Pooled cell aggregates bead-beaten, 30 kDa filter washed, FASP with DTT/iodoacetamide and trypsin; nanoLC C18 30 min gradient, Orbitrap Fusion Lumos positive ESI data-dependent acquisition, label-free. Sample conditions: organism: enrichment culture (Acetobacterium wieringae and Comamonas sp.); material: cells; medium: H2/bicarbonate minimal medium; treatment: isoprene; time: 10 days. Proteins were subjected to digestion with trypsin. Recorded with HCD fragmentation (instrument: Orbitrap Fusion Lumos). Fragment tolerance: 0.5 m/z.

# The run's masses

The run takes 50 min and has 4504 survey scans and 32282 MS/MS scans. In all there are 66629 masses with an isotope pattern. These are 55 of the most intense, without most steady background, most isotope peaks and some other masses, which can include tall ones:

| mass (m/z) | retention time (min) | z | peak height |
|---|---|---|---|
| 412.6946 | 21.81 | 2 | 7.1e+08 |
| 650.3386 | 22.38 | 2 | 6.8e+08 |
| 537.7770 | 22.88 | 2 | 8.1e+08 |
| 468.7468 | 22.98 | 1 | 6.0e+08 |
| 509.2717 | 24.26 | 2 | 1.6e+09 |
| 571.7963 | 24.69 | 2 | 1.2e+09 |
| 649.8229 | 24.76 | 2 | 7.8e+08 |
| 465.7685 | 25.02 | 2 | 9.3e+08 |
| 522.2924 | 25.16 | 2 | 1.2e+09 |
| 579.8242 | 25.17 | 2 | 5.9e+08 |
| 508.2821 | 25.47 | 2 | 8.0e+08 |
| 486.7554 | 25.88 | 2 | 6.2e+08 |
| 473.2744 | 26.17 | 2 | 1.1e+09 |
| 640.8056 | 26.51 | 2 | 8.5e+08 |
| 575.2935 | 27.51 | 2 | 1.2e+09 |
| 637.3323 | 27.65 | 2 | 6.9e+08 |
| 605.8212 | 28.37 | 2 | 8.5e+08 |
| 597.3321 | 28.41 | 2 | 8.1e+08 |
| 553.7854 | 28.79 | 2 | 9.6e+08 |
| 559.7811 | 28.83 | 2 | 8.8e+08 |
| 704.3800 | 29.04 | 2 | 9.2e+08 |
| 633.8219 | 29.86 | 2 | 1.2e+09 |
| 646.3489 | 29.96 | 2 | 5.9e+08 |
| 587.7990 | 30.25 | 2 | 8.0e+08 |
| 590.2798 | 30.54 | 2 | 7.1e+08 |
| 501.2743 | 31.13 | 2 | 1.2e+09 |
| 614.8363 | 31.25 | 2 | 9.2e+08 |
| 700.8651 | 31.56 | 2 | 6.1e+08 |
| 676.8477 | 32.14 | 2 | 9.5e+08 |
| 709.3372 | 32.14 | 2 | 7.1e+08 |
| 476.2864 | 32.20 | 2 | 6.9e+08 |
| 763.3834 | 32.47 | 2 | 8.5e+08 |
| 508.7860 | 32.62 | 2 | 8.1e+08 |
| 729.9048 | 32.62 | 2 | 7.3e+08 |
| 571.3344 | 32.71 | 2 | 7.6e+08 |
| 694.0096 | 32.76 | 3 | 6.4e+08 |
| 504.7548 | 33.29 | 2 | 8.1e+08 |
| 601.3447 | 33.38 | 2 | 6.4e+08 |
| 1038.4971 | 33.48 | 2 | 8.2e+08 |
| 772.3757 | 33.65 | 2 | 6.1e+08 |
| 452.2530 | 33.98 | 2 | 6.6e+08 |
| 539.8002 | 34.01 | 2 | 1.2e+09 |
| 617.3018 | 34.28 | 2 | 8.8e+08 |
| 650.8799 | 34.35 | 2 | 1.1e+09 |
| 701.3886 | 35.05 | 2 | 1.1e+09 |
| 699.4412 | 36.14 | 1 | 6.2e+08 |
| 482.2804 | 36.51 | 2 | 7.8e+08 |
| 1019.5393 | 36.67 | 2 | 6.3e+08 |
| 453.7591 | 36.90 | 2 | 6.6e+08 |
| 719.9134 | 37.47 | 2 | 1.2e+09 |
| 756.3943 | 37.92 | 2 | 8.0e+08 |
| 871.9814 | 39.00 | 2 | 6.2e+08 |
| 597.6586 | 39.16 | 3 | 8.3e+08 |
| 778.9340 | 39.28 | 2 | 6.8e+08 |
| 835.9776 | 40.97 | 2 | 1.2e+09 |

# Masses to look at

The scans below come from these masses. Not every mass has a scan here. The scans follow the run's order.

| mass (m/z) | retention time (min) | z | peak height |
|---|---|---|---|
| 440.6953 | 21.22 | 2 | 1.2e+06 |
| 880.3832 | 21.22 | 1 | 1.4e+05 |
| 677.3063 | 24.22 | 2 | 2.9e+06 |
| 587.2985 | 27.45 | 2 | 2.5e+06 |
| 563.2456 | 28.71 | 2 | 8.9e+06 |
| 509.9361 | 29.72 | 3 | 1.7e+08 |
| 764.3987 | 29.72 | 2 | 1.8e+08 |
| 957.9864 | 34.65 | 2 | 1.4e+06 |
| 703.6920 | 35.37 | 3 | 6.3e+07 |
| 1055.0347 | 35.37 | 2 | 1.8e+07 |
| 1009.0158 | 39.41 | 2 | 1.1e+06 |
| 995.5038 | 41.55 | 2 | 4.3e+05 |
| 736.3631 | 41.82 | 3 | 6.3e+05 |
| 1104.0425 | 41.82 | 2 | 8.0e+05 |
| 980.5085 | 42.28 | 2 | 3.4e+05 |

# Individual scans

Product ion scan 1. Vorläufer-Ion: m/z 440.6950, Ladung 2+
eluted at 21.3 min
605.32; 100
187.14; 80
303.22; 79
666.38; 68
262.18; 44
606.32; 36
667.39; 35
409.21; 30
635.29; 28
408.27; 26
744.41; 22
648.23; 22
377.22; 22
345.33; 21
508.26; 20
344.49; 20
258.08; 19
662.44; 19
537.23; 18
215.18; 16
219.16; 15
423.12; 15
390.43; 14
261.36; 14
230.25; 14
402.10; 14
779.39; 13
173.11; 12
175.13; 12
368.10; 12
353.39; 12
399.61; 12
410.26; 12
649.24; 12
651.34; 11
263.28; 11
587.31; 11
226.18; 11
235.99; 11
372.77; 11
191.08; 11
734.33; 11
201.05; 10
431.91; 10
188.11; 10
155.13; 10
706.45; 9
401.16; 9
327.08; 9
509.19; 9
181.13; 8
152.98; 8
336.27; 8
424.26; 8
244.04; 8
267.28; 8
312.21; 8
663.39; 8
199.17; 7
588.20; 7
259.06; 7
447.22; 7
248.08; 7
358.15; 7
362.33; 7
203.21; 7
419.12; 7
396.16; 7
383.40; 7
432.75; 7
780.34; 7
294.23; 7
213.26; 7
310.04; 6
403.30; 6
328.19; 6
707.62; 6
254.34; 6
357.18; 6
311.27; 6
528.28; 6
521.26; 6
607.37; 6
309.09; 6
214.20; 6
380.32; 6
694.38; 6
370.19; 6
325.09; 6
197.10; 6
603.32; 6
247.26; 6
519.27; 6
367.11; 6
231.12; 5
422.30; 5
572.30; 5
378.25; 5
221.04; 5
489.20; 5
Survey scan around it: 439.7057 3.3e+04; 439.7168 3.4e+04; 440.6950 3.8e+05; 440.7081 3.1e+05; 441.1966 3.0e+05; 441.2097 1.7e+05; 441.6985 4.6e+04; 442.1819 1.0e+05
Fragment matches: 175.13 [b2 or y1], 248.08 [a3], 258.08 [b3-18], 262.18 [y2], 303.22 [y5(2+)], 377.22 [y3], 378.25 [y3 iso1], 431.91 [precursor-18(2+)], 508.26 [y4], 509.19 [y4 iso1], 587.31 [y5-18], 605.32 [y5], 606.32 [y5 iso1], 706.45 [y6 or b7]
Top hit: SSTPMDSR
Est. probability: 85%
Next best: none found

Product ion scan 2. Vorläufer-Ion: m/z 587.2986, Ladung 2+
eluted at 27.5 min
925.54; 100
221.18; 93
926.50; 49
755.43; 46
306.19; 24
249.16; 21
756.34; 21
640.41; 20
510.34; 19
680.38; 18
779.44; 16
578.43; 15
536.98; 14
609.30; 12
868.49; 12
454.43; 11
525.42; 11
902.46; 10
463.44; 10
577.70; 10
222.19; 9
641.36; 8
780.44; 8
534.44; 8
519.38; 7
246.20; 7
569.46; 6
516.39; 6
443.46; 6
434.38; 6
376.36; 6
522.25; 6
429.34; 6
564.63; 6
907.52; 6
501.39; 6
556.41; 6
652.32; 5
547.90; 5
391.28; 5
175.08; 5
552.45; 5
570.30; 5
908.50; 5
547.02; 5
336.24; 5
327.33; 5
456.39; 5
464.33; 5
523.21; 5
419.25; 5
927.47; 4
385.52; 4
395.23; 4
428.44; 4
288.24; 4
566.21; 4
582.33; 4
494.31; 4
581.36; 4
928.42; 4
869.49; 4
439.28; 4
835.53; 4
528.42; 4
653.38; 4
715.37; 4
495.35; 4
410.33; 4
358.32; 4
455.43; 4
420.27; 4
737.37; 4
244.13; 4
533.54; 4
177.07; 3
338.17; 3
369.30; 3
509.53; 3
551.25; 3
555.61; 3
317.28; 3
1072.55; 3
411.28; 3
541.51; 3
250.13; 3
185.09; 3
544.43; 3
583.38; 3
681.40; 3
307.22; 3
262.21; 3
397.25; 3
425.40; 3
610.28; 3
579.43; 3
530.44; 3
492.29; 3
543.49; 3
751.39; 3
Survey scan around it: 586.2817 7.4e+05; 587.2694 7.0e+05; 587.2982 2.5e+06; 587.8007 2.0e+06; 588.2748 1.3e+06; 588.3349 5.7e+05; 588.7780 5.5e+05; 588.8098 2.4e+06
Fragment matches: 221.18 [a2], 246.20 [y2], 249.16 [b2], 288.24 [b3-18], 306.19 [b3], 317.28 [y3], 391.28 [a4], 419.25 [b4], 454.43 [y4], 455.43 [y4 iso1], 463.44 [y9(2+)], 516.39 [b5-18], 536.98 [y10(2+)], 578.43 [precursor-18(2+)], 640.41 [y6], 641.36 [y6 iso1], 737.37 [y7-18], 755.43 [y7], 756.34 [y7 iso1], 868.49 [y8], 869.49 [y8 iso1], 907.52 [y9-18], 925.54 [y9], 926.50 [y9 iso1], 1072.55 [y10]
Top hit: TFGIDGEHAVK
Est. probability: 99%
Next best: none found

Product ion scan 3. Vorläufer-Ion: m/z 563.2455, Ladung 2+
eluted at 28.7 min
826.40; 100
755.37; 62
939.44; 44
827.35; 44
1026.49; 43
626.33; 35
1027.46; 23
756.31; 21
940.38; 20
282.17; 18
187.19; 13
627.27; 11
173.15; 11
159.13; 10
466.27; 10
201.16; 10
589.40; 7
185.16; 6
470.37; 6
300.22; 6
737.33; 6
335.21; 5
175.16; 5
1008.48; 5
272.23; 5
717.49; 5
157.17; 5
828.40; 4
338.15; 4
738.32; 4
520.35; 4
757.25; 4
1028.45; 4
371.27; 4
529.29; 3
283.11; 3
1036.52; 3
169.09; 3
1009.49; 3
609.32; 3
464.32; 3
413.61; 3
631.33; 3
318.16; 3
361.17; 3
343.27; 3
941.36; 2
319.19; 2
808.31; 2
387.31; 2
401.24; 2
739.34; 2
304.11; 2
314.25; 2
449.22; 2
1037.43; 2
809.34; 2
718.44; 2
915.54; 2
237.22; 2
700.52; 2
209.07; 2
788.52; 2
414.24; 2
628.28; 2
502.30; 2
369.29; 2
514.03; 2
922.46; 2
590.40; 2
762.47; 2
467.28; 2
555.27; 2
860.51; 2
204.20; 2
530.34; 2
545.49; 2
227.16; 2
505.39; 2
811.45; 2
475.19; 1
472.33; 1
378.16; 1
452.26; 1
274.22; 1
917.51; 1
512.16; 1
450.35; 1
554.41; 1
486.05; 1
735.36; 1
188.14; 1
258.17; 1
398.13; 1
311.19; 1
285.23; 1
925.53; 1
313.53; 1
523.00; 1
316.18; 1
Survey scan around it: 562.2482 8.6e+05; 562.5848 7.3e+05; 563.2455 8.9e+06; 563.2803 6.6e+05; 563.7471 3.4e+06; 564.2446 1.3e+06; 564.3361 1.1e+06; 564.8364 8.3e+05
Fragment matches: 157.17 [y1-18], 159.13 [a2], 169.09 [b2-18], 175.16 [y1], 187.19 [b2], 272.23 [a3], 282.17 [b3-18], 300.22 [b3], 318.16 [y2-17], 335.21 [y2], 343.27 [a4], 371.27 [b4], 449.22 [y3-17], 466.27 [y3], 467.28 [y3 iso1], 470.37 [y7(2+)], 609.32 [y4-17], 626.33 [y4], 627.27 [y4 iso1], 737.33 [y5-18], 755.37 [y5], 756.31 [y5 iso1], 808.31 [y6-18], 826.40 [y6], 827.35 [y6 iso1], 939.44 [y7], 940.38 [y7 iso1], 1008.48 [y8-18], 1026.49 [y8], 1027.46 [y8 iso1]
Top hit: VSLAEC[Carbamidomethyl]MC[Carbamidomethyl]R
Est. probability: 99%
Next best: none found

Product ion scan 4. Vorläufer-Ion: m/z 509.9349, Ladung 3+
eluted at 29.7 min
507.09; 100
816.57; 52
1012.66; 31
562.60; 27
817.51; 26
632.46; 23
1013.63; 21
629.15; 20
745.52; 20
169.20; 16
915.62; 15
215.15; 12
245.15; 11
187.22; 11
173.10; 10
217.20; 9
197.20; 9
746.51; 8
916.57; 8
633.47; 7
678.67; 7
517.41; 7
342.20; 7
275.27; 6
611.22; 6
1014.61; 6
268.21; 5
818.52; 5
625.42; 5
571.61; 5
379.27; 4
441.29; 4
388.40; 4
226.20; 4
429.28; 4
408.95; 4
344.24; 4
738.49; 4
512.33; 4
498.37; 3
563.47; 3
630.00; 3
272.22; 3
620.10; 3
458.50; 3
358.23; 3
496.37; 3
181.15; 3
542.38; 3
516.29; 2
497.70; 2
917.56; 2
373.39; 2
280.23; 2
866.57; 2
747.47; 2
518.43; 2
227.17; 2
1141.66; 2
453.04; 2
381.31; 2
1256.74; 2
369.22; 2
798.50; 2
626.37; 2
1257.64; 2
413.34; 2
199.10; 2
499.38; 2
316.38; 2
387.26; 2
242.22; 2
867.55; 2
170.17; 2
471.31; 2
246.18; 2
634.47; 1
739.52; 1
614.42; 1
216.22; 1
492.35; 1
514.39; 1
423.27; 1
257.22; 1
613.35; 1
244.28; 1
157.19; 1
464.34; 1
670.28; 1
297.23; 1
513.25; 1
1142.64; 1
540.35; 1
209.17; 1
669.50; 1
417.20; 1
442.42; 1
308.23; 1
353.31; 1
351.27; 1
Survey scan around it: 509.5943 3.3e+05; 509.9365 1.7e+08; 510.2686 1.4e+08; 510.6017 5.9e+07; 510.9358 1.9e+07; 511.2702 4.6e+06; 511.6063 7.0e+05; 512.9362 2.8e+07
Fragment matches: 173.10 [b2], 272.22 [b3], 275.27 [y2], 373.39 [y6(2+)], 388.40 [y3], 408.95 [y7(2+)], 458.50 [y8(2+)], 507.09 [y9(2+)], 516.29 [b5], 517.41 [y4], 518.43 [y4 iso1], 571.61 [y10(2+)], 629.15 [y11(2+)], 632.46 [y5], 633.47 [y5 iso1], 678.67 [y12(2+)], 745.52 [y6], 746.51 [y6 iso1], 816.57 [y7], 817.51 [y7 iso1], 915.62 [y8], 916.57 [y8 iso1], 1012.66 [y9], 1013.63 [y9 iso1]
Top hit: GDVDEPVAIDEIKK
Est. probability: 99%
Next best: none found

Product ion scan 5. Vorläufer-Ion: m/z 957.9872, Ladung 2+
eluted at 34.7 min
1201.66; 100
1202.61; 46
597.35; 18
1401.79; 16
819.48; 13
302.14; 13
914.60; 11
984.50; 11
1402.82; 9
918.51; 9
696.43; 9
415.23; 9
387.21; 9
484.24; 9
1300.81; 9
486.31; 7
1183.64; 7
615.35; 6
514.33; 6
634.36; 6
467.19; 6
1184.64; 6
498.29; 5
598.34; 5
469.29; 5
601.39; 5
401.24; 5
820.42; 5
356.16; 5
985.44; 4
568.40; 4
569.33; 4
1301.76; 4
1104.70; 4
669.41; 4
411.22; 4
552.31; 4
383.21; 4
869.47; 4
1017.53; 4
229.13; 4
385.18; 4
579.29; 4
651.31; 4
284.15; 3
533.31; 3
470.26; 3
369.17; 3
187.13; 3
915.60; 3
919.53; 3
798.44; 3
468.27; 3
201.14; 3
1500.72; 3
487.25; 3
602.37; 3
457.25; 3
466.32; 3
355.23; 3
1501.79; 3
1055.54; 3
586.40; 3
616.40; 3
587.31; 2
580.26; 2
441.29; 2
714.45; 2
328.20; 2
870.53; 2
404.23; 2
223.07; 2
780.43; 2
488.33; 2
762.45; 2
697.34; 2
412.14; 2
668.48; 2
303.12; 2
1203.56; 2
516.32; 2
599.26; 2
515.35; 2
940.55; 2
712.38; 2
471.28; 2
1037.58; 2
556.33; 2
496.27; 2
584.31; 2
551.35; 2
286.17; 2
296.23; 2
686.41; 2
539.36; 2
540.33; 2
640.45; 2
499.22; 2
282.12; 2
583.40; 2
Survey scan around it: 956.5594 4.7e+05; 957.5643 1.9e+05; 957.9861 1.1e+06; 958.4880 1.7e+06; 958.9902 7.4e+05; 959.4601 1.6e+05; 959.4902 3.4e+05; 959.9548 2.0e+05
Fragment matches: 187.13 [b2], 201.14 [y2-17], 284.15 [b3-18], 302.14 [b3], 387.21 [a4 or y4-17], 404.23 [y4], 415.23 [b4], 486.31 [a5], 496.27 [b5-18], 514.33 [b5], 516.32 [y5-17], 533.31 [y5], 597.35 [b6-18], 601.39 [y12(2+)], 615.35 [b6], 634.36 [y6], 686.41 [a7], 696.43 [b7-18], 697.34 [b7-18 iso1], 714.45 [b7], 762.45 [y7], 819.48 [y8], 820.42 [y8 iso1], 918.51 [y9], 919.53 [y9 iso1], 1017.53 [y10], 1104.70 [y11], 1183.64 [y12-18], 1201.66 [y12], 1202.61 [y12 iso1], 1300.81 [y13], 1301.76 [y13 iso1], 1401.79 [y14], 1402.82 [y14 iso1]
Top hit: GEDLVTVPSVVGQTEADAK
Est. probability: 99%
Next best: none found

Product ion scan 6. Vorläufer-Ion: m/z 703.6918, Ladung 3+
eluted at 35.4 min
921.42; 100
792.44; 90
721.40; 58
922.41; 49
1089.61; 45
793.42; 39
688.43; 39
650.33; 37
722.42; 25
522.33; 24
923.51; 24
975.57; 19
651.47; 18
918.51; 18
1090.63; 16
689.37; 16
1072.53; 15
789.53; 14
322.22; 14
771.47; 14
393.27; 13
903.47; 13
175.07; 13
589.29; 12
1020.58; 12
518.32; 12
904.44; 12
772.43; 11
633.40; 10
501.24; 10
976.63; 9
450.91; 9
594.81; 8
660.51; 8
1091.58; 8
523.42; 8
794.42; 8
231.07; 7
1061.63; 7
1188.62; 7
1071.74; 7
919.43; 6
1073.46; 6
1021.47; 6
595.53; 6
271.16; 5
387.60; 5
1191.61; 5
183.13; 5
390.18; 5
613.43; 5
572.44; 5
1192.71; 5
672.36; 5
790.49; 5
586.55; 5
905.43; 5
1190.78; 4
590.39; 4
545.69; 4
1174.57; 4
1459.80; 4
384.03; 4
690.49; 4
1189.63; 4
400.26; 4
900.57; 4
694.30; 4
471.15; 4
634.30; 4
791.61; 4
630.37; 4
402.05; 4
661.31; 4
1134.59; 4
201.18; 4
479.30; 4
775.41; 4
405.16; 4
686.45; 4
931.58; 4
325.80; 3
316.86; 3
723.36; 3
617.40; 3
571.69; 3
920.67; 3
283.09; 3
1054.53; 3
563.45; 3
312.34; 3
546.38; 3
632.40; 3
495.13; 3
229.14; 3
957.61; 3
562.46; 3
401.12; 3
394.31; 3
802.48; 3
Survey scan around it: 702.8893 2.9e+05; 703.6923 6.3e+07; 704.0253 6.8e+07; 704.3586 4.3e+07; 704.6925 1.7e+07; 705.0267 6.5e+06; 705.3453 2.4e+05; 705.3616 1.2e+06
Fragment matches: 175.07 [y1], 322.22 [y2], 393.27 [y3], 394.31 [y3 iso1], 405.16 [b3], 450.91 [b8-18(2+)], 501.24 [b4-17], 518.32 [b4], 522.33 [y4], 523.42 [y4 iso1], 589.29 [b5], 590.39 [b5 iso1], 594.81 [b11(2+)], 632.40 [y5-18], 633.40 [y5-17], 634.30 [y5-17 iso1], 650.33 [y5], 651.47 [y5 iso1], 660.51 [a6 or y12(2+)], 688.43 [b6], 689.37 [b6 iso1], 721.40 [y6], 722.42 [y6 iso1], 771.47 [b7-18], 775.41 [y7-17], 789.53 [b7], 790.49 [b7 iso1], 792.44 [y7], 793.42 [y7 iso1], 900.57 [b8-18], 903.47 [y8-18], 918.51 [b8], 919.43 [b8 iso1], 921.42 [y8], 922.41 [y8 iso1], 975.57 [b9], 976.63 [b9 iso1], 1020.58 [y9], 1021.47 [y9 iso1], 1072.53 [b10-17], 1073.46 [b10-17 iso1], 1089.61 [b10], 1090.63 [b10 iso1], 1134.59 [y10], 1174.57 [y11-17], 1188.62 [b11], 1189.63 [b11 iso1], 1191.61 [y11], 1192.71 [y11 iso1], 1459.80 [b14]
Top hit: KFELAVTEGNVEAAQEAFR
Est. probability: 99%
Next best: none found

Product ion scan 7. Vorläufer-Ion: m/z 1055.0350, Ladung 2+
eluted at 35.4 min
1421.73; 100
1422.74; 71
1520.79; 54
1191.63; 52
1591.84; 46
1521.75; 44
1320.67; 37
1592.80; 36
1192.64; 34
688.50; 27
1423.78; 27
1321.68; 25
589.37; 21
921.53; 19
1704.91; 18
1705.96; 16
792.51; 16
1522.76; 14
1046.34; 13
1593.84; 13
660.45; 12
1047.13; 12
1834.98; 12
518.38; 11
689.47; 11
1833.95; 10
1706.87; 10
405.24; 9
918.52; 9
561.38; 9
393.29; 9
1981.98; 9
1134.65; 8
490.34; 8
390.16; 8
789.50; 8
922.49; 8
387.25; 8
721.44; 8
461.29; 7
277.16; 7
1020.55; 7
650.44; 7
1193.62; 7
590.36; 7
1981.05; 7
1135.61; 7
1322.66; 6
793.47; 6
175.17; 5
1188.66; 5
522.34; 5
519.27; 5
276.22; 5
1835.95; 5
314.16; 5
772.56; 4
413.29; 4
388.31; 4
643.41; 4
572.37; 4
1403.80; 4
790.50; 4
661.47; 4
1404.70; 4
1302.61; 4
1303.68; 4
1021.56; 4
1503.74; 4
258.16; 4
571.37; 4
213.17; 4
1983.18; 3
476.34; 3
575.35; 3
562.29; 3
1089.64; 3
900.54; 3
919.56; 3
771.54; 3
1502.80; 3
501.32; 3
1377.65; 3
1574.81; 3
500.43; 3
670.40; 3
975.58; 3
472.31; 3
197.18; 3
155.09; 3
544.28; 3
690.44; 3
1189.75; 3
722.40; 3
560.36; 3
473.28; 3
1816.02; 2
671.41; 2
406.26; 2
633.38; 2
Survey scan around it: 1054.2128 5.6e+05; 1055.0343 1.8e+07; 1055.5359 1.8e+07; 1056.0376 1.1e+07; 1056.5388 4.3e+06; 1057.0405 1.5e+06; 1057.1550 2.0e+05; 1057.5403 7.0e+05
The same neutral mass as scan 6, at another charge and at about the same time. Recurring here: scan 6's y4, y5, y6, y7, y8, y9, y10 and y11.
Fragment matches: 175.17 [y1], 258.16 [b2-18], 276.22 [b2], 387.25 [b3-18], 393.29 [y3], 405.24 [b3], 406.26 [b3 iso1], 490.34 [a4], 500.43 [b4-18], 501.32 [b4-17], 518.38 [b4], 519.27 [b4 iso1], 522.34 [y4], 561.38 [a5], 571.37 [b5-18], 572.37 [b5-17], 589.37 [b5], 590.36 [b5 iso1], 633.38 [y5-17], 650.44 [y5], 660.45 [a6], 670.40 [b6-18], 688.50 [b6], 689.47 [b6 iso1], 721.44 [y6], 722.40 [y6 iso1], 771.54 [b7-18], 772.56 [b7-17], 789.50 [b7], 790.50 [b7 iso1], 792.51 [y7], 793.47 [y7 iso1], 900.54 [b8-18], 918.52 [b8], 919.56 [b8 iso1], 921.53 [y8], 922.49 [y8 iso1], 975.58 [b9], 1020.55 [y9], 1021.56 [y9 iso1], 1046.34 [precursor-18(2+)], 1089.64 [b10], 1134.65 [y10], 1135.61 [y10 iso1], 1188.66 [b11], 1189.75 [b11 iso1], 1191.63 [y11], 1192.64 [y11 iso1], 1302.61 [y12-18], 1320.67 [y12], 1321.68 [y12 iso1], 1403.80 [y13-18], 1421.73 [y13], 1422.74 [y13 iso1], 1502.80 [y14-18], 1503.74 [y14-17], 1520.79 [y14], 1521.75 [y14 iso1], 1574.81 [y15-17], 1591.84 [y15], 1592.80 [y15 iso1], 1704.91 [y16], 1705.96 [y16 iso1], 1816.02 [y17-18], 1833.95 [y17], 1834.98 [y17 iso1], 1981.05 [y18], 1981.98 [y18 iso1]
Top hit: KFELAVTEGNVEAAQEAFR
Est. probability: 99%
Next best: none found

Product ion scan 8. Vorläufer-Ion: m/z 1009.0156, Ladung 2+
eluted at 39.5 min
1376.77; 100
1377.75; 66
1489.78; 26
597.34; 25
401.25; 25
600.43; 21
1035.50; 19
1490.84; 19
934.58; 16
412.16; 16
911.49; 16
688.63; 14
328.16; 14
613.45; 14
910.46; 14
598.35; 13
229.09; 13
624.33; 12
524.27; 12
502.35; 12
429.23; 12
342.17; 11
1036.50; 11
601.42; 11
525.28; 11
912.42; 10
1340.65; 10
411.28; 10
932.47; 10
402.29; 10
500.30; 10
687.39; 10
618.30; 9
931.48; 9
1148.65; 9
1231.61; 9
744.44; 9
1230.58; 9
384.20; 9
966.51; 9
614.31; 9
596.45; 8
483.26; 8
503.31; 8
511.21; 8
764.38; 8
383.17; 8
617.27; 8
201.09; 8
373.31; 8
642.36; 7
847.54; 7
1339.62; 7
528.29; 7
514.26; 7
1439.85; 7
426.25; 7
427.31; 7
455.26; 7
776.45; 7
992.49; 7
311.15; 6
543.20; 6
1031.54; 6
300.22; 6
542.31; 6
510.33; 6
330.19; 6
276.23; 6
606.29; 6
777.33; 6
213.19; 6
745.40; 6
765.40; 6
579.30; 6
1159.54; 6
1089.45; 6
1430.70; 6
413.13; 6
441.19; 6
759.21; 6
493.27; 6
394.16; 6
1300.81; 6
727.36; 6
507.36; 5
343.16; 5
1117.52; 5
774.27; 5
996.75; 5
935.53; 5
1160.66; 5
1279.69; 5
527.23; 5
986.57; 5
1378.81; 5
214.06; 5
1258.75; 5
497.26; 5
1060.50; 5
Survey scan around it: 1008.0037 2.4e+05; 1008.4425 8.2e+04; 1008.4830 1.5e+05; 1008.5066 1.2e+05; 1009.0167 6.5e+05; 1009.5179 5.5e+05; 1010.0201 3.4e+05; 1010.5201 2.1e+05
Fragment matches: 201.09 [b2], 401.25 [a5], 411.28 [b5-18], 412.16 [b5-17], 413.13 [b5-17 iso1], 429.23 [b5], 500.30 [a6], 503.31 [y4], 510.33 [b6-18], 511.21 [b6-17], 528.29 [b6], 600.43 [y5], 601.42 [y5 iso1], 613.45 [a7], 624.33 [b7-17], 687.39 [y6], 847.54 [y7], 934.58 [y8], 935.53 [y8 iso1], 1035.50 [y9], 1036.50 [y9 iso1], 1148.65 [y10], 1279.69 [y11], 1376.77 [y12], 1377.75 [y12 iso1], 1489.78 [y13], 1490.84 [y13 iso1]
Top hit: VTNGGVLPMITSC[Carbamidomethyl]SPGWIK
Est. probability: 99%
Next best: none found

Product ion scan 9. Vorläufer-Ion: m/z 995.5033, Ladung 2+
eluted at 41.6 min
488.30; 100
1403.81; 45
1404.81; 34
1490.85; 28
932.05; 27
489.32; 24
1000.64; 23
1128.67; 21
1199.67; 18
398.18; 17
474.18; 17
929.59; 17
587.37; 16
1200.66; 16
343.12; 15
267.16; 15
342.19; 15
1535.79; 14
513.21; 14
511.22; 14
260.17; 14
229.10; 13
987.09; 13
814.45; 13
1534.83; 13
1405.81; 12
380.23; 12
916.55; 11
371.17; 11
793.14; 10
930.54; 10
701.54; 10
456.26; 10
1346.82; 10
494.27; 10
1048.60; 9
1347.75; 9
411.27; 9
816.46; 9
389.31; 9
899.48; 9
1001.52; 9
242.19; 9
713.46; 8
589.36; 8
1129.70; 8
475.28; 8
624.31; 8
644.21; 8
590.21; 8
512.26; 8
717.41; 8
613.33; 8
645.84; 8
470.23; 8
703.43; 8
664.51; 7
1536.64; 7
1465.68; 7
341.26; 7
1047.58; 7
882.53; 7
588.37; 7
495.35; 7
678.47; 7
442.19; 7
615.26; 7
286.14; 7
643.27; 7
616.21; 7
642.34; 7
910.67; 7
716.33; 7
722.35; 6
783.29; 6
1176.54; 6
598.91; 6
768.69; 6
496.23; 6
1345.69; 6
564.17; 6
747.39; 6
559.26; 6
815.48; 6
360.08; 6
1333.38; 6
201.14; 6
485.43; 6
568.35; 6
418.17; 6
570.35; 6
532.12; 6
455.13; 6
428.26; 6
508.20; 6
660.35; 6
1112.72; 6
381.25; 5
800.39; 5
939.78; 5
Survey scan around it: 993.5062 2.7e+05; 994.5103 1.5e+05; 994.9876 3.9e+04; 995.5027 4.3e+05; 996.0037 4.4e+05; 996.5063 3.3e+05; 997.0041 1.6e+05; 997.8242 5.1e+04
Fragment matches: 242.19 [y2-18], 260.17 [y2], 428.26 [a5], 456.26 [b5], 470.23 [y4-18], 488.30 [y4], 489.32 [y4 iso1], 559.26 [a6], 570.35 [y5-17], 587.37 [y5 or b6], 644.21 [b7], 701.54 [y6], 814.45 [y7], 815.48 [y7 iso1], 910.67 [y17(2+)], 929.59 [y8], 930.54 [y8 iso1], 1000.64 [y9], 1001.52 [y9 iso1], 1128.67 [y10], 1129.70 [y10 iso1], 1176.54 [b12], 1199.67 [y11], 1200.66 [y11 iso1], 1346.82 [y12], 1347.75 [y12 iso1], 1403.81 [y13], 1404.81 [y13 iso1], 1534.83 [y14], 1535.79 [y14 iso1]
Top hit: IGGPMMGFAQADLNVPMLK
Est. probability: 99%
Next best: none found

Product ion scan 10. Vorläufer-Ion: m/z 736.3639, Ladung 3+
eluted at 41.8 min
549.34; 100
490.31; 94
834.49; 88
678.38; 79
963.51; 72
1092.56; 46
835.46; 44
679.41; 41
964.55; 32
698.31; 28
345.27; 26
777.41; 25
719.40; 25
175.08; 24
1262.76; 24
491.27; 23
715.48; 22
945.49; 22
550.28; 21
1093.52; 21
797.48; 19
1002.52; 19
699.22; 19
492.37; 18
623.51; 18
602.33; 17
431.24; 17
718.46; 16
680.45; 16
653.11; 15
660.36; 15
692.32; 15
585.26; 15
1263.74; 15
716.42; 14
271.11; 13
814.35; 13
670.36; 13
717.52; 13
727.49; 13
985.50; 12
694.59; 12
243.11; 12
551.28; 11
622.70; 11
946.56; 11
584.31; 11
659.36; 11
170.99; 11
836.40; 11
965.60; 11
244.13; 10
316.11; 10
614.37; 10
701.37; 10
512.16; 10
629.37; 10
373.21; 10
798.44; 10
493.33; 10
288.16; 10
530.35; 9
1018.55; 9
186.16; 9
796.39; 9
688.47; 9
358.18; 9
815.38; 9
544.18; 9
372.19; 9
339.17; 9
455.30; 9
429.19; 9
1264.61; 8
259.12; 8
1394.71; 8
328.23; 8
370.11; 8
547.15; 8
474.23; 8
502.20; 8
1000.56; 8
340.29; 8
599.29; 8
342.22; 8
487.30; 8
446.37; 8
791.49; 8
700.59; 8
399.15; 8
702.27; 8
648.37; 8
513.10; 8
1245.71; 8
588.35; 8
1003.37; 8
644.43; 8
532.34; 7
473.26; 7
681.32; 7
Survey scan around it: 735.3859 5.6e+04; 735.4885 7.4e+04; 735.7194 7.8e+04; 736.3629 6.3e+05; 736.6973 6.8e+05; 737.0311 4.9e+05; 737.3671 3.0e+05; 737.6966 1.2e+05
Fragment matches: 175.08 [y1], 186.16 [b2], 288.16 [y2], 328.23 [y3-17], 342.22 [b4-18], 345.27 [y3], 474.23 [b5], 492.37 [y4], 532.34 [y5-17], 547.15 [y10(2+)], 549.34 [y5], 550.28 [y5 iso1], 584.31 [b6-18], 585.26 [b6-17], 602.33 [b6], 660.36 [y6-18], 678.38 [y6], 679.41 [y6 iso1], 698.31 [b7-17], 777.41 [y7], 796.39 [b8-18], 814.35 [b8], 815.38 [b8 iso1], 834.49 [y8], 835.46 [y8 iso1], 945.49 [b9], 946.56 [b9 iso1], 963.51 [y9], 964.55 [y9 iso1], 1002.52 [b10], 1003.37 [b10 iso1], 1092.56 [y10], 1093.52 [y10 iso1], 1245.71 [y12-17], 1262.76 [y12], 1263.74 [y12 iso1]
Top hit: ANSSNQIVMGLEEGVEGFGLR
Est. probability: 99%
Next best: none found

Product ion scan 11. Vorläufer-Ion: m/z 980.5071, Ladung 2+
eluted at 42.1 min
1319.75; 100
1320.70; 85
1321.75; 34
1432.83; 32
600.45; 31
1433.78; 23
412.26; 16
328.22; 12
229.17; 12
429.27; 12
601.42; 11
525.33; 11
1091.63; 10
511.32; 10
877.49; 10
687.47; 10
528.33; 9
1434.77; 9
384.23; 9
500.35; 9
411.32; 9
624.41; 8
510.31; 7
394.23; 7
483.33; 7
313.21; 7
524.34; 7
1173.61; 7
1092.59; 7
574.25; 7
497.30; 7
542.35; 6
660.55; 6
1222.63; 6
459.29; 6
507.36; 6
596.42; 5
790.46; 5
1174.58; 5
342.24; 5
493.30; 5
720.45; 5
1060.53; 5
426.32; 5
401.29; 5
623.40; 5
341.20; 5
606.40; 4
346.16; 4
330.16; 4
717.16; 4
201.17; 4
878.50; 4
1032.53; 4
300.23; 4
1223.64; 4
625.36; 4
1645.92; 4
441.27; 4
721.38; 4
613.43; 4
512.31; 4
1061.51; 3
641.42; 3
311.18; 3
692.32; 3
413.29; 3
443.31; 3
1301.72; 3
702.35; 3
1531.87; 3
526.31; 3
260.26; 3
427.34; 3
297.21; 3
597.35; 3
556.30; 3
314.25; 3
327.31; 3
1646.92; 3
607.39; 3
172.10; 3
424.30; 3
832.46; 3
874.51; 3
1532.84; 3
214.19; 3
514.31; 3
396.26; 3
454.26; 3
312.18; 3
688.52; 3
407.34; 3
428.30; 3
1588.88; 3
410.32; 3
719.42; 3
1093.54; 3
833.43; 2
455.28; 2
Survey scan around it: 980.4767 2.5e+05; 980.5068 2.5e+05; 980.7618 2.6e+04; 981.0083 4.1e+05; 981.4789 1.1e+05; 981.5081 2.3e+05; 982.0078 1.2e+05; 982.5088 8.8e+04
Compared with scan 8, the neutral mass is about 57.02 Da lighter. The peaks in common include scan 8's b2, b5, b6, y5 and y6. Shifted by that mass: scan 8's y7 to 790.46, y8 to 877.49, y10 to 1091.63, y11 to 1222.63, y12 to 1319.75.
Fragment matches: 201.17 [b2], 260.26 [y2], 297.21 [b3-18], 401.29 [a5], 411.32 [b5-18], 412.26 [b5-17], 413.29 [b5-17 iso1], 429.27 [b5], 500.35 [a6], 510.31 [b6-18], 511.32 [b6-17], 512.31 [b6-17 iso1], 528.33 [b6], 600.45 [y5], 601.42 [y5 iso1], 613.43 [a7], 623.40 [b7-18], 624.41 [b7-17], 625.36 [b7-17 iso1], 641.42 [b7], 687.47 [y6], 688.52 [y6 iso1], 720.45 [b8-18], 790.46 [y7], 877.49 [y8], 878.50 [y8 iso1], 1091.63 [y10], 1092.59 [y10 iso1], 1222.63 [y11], 1223.64 [y11 iso1], 1301.72 [y12-18], 1319.75 [y12], 1320.70 [y12 iso1], 1432.83 [y13], 1433.78 [y13 iso1], 1531.87 [y14], 1532.84 [y14 iso1], 1588.88 [y15], 1645.92 [y16], 1646.92 [y16 iso1]
Top hit: VTNGGVLPMITSCSPGWIK
Est. probability: 99%
Next best: none found

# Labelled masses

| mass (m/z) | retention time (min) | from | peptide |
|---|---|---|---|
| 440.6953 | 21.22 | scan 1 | SSTPMDSR |
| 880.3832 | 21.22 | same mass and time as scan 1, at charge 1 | SSTPMDSR |
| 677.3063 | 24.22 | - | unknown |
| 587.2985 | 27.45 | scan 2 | TFGIDGEHAVK |
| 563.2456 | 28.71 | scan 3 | VSLAEC[Carbamidomethyl]MC[Carbamidomethyl]R |
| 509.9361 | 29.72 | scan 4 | GDVDEPVAIDEIKK |
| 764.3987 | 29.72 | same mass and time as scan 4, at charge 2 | GDVDEPVAIDEIKK |
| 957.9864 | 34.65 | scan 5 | GEDLVTVPSVVGQTEADAK |
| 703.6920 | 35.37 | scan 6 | KFELAVTEGNVEAAQEAFR |
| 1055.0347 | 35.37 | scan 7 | KFELAVTEGNVEAAQEAFR |
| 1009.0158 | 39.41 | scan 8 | VTNGGVLPMITSC[Carbamidomethyl]SPGWIK |
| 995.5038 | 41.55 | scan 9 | IGGPMMGFAQADLNVPMLK |
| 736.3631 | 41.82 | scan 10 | ANSSNQIVMGLEEGVEGFGLR |
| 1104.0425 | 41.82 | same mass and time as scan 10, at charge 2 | ANSSNQIVMGLEEGVEGFGLR |
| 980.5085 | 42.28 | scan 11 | VTNGGVLPMITSCSPGWIK |